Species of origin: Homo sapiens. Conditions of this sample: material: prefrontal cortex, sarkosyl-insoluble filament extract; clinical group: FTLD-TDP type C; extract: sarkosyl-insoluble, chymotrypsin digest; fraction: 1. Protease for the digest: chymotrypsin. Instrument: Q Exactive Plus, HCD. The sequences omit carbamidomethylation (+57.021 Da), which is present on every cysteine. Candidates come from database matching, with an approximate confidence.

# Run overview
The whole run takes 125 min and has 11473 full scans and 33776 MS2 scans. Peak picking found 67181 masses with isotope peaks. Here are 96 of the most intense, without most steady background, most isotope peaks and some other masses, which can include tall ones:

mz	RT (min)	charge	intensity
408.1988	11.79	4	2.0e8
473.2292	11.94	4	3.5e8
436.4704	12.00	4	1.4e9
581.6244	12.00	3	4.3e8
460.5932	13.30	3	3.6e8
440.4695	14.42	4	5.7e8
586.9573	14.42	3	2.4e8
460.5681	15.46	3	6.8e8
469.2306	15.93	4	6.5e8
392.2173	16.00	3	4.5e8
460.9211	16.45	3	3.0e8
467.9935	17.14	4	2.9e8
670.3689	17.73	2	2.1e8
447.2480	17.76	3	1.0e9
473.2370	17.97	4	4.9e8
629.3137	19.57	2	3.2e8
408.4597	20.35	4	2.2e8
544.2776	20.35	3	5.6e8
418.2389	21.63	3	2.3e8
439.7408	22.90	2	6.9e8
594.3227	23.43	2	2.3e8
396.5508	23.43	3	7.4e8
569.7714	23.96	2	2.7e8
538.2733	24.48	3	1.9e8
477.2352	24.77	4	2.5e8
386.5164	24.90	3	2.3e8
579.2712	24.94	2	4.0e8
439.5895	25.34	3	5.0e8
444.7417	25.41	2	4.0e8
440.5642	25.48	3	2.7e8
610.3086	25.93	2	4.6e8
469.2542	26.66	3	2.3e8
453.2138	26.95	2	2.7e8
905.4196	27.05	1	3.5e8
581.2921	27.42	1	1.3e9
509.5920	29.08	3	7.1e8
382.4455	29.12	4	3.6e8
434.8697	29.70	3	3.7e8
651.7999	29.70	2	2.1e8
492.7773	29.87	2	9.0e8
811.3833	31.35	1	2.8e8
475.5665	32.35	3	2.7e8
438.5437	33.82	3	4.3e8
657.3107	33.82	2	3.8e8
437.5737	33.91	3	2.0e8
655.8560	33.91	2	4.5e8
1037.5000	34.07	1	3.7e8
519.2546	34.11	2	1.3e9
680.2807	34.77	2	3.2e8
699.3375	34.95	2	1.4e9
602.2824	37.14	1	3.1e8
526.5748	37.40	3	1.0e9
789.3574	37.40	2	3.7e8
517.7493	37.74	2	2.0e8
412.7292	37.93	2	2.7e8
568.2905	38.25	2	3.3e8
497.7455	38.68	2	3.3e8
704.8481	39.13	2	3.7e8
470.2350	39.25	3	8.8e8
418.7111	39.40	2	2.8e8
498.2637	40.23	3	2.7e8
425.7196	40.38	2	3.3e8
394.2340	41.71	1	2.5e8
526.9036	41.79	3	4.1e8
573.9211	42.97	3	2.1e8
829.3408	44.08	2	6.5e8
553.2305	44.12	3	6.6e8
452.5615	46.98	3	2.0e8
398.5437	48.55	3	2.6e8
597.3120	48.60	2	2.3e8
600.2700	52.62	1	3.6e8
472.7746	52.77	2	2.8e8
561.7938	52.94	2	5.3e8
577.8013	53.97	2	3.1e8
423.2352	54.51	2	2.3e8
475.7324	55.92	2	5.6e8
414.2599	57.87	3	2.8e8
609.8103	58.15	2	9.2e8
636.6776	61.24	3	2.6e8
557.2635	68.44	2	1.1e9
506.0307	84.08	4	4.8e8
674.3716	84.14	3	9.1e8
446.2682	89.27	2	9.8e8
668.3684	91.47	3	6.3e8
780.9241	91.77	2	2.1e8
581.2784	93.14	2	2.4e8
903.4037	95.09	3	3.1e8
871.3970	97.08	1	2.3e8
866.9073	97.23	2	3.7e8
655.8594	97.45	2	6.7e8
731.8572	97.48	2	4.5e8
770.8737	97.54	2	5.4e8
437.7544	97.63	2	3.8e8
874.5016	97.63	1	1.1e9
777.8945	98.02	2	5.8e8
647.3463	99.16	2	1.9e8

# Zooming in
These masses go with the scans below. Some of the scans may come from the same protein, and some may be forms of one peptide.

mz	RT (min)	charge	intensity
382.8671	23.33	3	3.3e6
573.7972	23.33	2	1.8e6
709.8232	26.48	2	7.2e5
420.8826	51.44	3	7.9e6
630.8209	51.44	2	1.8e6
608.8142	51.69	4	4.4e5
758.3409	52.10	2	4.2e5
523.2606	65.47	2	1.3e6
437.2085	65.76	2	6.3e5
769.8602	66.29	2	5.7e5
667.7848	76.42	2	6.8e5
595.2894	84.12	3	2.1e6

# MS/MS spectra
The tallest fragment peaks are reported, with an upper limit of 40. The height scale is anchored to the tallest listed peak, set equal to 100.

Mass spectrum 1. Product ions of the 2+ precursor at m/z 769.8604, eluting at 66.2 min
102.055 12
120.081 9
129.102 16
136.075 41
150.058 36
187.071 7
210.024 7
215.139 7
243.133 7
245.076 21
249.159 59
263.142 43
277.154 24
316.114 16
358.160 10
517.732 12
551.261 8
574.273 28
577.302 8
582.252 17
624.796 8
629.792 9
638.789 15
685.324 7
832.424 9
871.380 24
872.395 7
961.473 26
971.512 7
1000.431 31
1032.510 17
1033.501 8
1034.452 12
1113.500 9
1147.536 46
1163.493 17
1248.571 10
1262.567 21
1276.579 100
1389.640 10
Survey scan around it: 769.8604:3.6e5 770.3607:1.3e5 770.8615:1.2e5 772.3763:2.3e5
What it could be:
- IYGSRGPTEADELM: firm, 99%
Source protein: Glucose-6-phosphate 1-dehydrogenase (G6PD, P11413)
Fragment annotation: 102.055: immonium E; 136.075: immonium Y; 150.058: y1; 187.071: internal AD; 215.139: internal EL-CO; 243.133: internal EL; 245.076: internal DE; 249.159: a2; 263.142: y2; 277.154: b2; 316.114: internal EAD; 358.160: internal DEL; 574.273: b11++; 577.302: b5; 629.792: b12-H2O++; 638.789: b12++; 832.424: b8; 961.473: b9; 1032.510: b10; 1147.536: b11; 1262.567: y12; 1276.579: b12

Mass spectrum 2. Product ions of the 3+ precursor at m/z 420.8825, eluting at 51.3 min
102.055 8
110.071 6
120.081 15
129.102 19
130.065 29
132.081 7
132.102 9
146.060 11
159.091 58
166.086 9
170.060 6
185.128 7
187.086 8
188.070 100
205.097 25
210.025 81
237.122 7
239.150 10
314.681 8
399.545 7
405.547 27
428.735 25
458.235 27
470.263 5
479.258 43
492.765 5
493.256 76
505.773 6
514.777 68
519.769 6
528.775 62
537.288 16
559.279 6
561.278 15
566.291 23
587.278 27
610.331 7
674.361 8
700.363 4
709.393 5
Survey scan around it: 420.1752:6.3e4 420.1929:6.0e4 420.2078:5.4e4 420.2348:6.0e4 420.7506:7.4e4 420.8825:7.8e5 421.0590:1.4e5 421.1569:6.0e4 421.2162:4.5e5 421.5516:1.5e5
What it could be:
- VRSDELREAW: firm, 99%
Source protein: Glucose-6-phosphate 1-dehydrogenase (G6PD, P11413)
Fragment annotation: 102.055: immonium E; 120.081: b2-NH3++; 159.091: immonium W; 187.086: y1-H2O; 205.097: y1; 239.150: b2-NH3; 428.735: b7++; 458.235: b4; 493.256: b8++; 519.769: b9-H2O++; 528.775: b9++; 559.279: a5; 561.278: y4; 587.278: b5; 674.361: y5; 700.363: b6

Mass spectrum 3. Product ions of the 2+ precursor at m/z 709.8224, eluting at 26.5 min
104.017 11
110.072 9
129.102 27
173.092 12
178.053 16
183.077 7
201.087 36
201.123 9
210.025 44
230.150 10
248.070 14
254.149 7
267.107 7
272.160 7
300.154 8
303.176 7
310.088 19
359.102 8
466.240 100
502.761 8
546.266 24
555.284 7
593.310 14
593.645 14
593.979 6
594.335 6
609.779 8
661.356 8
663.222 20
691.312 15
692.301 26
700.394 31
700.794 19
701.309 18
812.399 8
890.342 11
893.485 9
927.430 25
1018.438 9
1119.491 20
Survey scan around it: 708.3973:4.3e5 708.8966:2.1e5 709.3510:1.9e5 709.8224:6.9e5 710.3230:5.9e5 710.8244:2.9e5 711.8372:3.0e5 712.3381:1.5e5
What it could be:
- EAVTKNIHESCM: firm, 99%
Source protein: Glucose-6-phosphate 1-dehydrogenase (G6PD, P11413)
Fragment annotation: 110.072: immonium H; 173.092: a2; 183.077: b2-H2O; 201.087: b2; 272.160: a3; 300.154: b3; 310.088: y2; 502.761: b9-H2O++; 555.284: b10++; 609.779: y10++; 663.222: y5; 701.309: precursor-NH3++; 890.342: y7; 893.485: b8; 1018.438: y8; 1119.491: y9

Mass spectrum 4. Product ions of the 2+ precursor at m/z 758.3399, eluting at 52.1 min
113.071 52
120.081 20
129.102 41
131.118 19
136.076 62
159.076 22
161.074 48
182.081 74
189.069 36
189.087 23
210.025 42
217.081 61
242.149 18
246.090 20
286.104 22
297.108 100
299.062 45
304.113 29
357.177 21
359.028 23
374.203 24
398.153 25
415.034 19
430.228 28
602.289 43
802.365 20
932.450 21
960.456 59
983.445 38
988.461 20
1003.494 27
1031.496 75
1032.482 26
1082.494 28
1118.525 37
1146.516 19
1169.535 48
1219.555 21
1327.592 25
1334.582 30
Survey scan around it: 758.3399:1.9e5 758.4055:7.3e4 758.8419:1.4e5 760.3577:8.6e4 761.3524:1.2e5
What it could be:
- GMGTSVERAAASTDY: firm, 99%
Source protein: Pyruvate dehydrogenase E1 component subunit alpha, somatic form, mitochondrial (PDHA1, P08559)
Fragment annotation: 136.076: immonium Y; 159.076: internal GT; 161.074: a2; 182.081: y1; 189.069: b2; 189.087: internal TS; 217.081: internal TD; 246.090: b3; 286.104: internal STD-H2O; 297.108: y2; 304.113: internal STD; 398.153: y3; 960.456: b10; 983.445: y9; 1003.494: a11; 1031.496: b11; 1082.494: y10; 1118.525: b12; 1169.535: y11; 1219.555: b13; 1327.592: y13; 1334.582: b14

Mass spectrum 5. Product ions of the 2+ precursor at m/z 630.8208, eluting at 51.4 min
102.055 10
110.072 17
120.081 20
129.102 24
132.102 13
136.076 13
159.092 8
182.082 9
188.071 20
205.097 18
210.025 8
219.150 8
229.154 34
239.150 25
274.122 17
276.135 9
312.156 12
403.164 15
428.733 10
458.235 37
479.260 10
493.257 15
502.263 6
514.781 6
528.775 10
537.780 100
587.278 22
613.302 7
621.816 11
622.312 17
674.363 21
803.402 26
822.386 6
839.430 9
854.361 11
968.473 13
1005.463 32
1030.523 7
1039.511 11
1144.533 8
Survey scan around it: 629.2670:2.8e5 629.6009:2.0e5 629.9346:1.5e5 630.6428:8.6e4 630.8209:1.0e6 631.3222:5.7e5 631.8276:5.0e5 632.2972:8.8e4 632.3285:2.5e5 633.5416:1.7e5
The same neutral mass as scan 2, in a different charge state and at about the same time. Recurring here: that scan's b4, b5, b7++, b8++, b9++, y1 and y5.
What it could be:
- VRSDELREAW: firm, 99%
Source protein: Glucose-6-phosphate 1-dehydrogenase (G6PD, P11413)
Fragment annotation: 102.055: immonium E; 159.092: immonium W; 205.097: y1; 239.150: b2-NH3; 276.135: y2; 428.733: b7++; 458.235: b4; 493.257: b8++; 528.775: b9++; 587.278: b5; 621.816: precursor-H2O++; 622.312: precursor-NH3++; 674.363: y5; 803.402: y6; 839.430: b7-NH3; 968.473: b8-NH3; 1005.463: y8; 1039.511: b9-NH3; 1144.533: y9-NH3

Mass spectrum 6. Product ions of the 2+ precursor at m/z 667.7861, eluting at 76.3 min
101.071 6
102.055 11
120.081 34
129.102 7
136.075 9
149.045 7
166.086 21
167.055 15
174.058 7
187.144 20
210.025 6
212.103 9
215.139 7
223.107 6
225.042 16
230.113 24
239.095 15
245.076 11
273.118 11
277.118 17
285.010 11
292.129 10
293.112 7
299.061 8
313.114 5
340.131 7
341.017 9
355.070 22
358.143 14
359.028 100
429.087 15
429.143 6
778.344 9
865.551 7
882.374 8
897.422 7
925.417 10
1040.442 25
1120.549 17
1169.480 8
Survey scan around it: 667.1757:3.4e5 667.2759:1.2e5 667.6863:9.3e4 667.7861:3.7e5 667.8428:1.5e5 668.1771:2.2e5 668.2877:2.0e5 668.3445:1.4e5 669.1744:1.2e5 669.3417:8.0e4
What it could be:
- GTEGRGGYFDEF: good, 90%
Source protein: Glucose-6-phosphate 1-dehydrogenase (G6PD, P11413)
Fragment annotation: 102.055: immonium E; 120.081: immonium F; 136.075: immonium Y; 166.086: y1; 277.118: y2-H2O; 778.344: b8; 897.422: a9; 925.417: b9; 1040.442: b10; 1169.480: b11

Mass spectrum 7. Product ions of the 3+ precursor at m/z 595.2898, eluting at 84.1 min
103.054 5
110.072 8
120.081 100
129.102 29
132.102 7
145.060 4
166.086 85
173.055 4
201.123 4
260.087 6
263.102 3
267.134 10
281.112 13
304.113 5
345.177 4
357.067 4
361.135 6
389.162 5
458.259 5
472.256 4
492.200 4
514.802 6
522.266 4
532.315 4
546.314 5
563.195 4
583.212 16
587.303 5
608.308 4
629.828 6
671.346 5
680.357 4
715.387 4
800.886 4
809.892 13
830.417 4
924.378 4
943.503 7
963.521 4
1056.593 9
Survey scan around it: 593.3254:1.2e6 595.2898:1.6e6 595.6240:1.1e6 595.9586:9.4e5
What it could be:
- KTDLEKDIISDTSGDF: firm, 99%
Source protein: Annexin A2 (ANXA2, P07355) (or a close relative)
Fragment annotation: 120.081: immonium F; 145.060: internal SG; 166.086: y1; 173.055: internal GD; 201.123: internal IS; 260.087: internal SGD; 263.102: y2-H2O; 281.112: y2; 304.113: internal SDT; 345.177: b3; 361.135: internal DTSG; 458.259: b4; 472.256: b8++; 587.303: b5; 629.828: b11++; 671.346: b12-H2O++; 680.357: b12++; 715.387: b6; 800.886: b15-H2O++; 809.892: b15++; 830.417: b7; 943.503: b8; 1056.593: b9

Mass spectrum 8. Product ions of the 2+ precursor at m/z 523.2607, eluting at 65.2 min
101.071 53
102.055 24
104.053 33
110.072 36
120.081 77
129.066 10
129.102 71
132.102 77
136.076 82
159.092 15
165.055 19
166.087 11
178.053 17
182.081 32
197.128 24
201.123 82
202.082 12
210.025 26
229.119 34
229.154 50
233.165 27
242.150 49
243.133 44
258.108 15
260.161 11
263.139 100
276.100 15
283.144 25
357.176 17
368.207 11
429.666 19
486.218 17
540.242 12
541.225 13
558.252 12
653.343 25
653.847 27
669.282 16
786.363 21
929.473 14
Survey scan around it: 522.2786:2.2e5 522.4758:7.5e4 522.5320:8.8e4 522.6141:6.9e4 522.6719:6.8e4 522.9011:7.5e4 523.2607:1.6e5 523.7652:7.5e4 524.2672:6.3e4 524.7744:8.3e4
What it could be:
- DLQESNVQL: good, 95%
Source protein: Septin-8 (SEPTIN8, Q92599)
Fragment annotation: 101.071: immonium Q; 102.055: immonium E; 132.102: y1; 201.123: a2; 229.119: b2; 242.150: y2-H2O; 243.133: y2-NH3; 260.161: y2; 357.176: b3; 486.218: b4; 669.282: b6-H2O; 786.363: b7

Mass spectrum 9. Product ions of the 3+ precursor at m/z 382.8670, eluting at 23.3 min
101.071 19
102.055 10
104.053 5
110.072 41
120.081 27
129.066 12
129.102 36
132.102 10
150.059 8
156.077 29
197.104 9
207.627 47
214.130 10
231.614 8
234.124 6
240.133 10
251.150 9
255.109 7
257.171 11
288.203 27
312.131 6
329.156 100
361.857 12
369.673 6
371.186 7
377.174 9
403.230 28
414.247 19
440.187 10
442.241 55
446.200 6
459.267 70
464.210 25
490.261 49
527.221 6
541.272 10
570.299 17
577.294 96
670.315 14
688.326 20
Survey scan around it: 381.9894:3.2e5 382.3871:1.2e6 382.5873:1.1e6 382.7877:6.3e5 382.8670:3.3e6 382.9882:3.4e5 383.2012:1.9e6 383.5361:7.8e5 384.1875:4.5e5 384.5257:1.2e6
What it could be:
- GRDLQSSDRL: firm, 99%
Source protein: Glucose-6-phosphate 1-dehydrogenase (G6PD, P11413)
Fragment annotation: 101.071: immonium Q; 132.102: y1; 156.077: b3-H2O++; 197.104: b2-NH3; 214.130: b2; 288.203: y2; 312.131: b3-NH3; 329.156: b3; 403.230: y3; 414.247: a4; 442.241: b4; 446.200: internal SSDR; 490.261: y4; 570.299: b5; 577.294: y5; 688.326: y6-NH3

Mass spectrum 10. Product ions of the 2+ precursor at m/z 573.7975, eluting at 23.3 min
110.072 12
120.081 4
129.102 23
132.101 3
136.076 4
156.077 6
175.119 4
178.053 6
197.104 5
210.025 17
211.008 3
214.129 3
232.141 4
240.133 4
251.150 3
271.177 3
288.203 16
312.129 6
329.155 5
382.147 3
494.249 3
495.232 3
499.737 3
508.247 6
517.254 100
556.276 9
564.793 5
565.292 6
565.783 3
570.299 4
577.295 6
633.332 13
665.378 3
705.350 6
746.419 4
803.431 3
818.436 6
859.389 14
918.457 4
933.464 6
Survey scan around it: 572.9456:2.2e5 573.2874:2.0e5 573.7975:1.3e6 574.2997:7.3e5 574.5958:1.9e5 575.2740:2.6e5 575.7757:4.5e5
The same neutral mass as scan 9, in a different charge state and at about the same time. The peaks in common include scan 9's b2, b3, b5, y1, y2 and y5.
What it could be:
- GRDLQSSDRL: firm, 99%
Source protein: Glucose-6-phosphate 1-dehydrogenase (G6PD, P11413)
Fragment annotation: 132.101: y1; 197.104: b2-NH3; 214.129: b2; 271.177: y2-NH3; 288.203: y2; 312.129: b3-NH3; 329.155: b3; 499.737: b9-NH3++; 508.247: b9++; 564.793: precursor-H2O++; 565.292: precursor-H2O++ isotope; 570.299: b5; 577.295: y5; 705.350: y6; 818.436: y7; 859.389: b8; 933.464: y8

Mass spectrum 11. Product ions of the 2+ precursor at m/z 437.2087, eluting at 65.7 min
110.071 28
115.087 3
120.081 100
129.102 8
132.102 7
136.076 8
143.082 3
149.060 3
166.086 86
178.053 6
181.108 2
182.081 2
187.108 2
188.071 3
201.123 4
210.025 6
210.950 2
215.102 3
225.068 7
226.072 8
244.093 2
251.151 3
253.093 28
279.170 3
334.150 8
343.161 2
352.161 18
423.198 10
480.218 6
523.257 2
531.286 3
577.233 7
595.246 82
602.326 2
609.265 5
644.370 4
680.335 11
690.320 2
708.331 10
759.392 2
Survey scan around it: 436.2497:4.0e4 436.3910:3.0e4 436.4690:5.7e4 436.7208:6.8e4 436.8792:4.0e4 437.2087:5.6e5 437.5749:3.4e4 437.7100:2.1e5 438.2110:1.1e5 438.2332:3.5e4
What it could be:
- HDVAGDIF: firm, 99%
Source protein: Glucose-6-phosphate 1-dehydrogenase (G6PD, P11413)
Fragment annotation: 110.071: immonium H; 120.081: immonium F; 166.086: y1; 187.108: internal DV-CO; 215.102: internal DV; 244.093: internal AGD; 253.093: b2; 279.170: y2; 334.150: b3-H2O; 343.161: internal DVAG; 352.161: b3; 423.198: b4; 480.218: b5; 577.233: b6-H2O; 595.246: b6; 680.335: a7; 690.320: b7-H2O; 708.331: b7

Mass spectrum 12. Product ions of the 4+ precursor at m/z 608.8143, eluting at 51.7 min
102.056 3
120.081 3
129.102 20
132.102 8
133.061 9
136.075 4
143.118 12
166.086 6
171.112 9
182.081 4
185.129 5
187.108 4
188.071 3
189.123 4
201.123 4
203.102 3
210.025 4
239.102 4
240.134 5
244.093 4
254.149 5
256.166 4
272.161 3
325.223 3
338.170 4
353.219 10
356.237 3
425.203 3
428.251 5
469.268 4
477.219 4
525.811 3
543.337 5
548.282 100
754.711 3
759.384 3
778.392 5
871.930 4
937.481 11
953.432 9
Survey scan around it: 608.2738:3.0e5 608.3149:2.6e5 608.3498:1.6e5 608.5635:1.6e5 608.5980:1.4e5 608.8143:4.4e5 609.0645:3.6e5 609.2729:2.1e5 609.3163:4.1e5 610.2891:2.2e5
What it could be:
- VAMEKPASTN(deam)SDDVRDEKVKVL: fair, 80%
Source protein: Glucose-6-phosphate 1-dehydrogenase (G6PD, P11413), if the peptide is right
Fragment annotation: 102.056: immonium E; 132.102: y1; 143.118: a2; 171.112: b2; 543.337: y9++; 754.711: y20+++; 759.384: y13++; 778.392: y21+++; 937.481: y17++

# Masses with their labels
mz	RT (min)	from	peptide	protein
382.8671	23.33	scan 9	GRDLQSSDRL	G6PD
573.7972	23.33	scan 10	GRDLQSSDRL	G6PD
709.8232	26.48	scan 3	EAVTKNIHESCM	G6PD
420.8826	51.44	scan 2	VRSDELREAW	G6PD
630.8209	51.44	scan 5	VRSDELREAW	G6PD
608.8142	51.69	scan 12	VAMEKPASTN(deam)SDDVRDEKVKVL (uncertain)	G6PD, if the peptide is right
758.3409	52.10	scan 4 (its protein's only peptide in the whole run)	GMGTSVERAAASTDY	PDHA1 (rests on one peptide)
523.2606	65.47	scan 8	DLQESNVQL	SEPTIN8
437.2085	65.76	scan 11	HDVAGDIF	G6PD
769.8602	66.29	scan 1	IYGSRGPTEADELM	G6PD
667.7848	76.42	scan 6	GTEGRGGYFDEF	G6PD
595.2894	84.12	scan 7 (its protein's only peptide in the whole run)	KTDLEKDIISDTSGDF	ANXA2 (or a close relative) (rests on one peptide)

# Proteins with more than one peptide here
- Scans 1, 2, 3, 5, 6, 9, 10 and 11: 6 peptides of Glucose-6-phosphate 1-dehydrogenase (G6PD, P11413). These scans cover residues 148-159, 174-183, 242-253, 374-381, 453-462 and 483-496 of its 515 residues. Scan 12 may belong here too.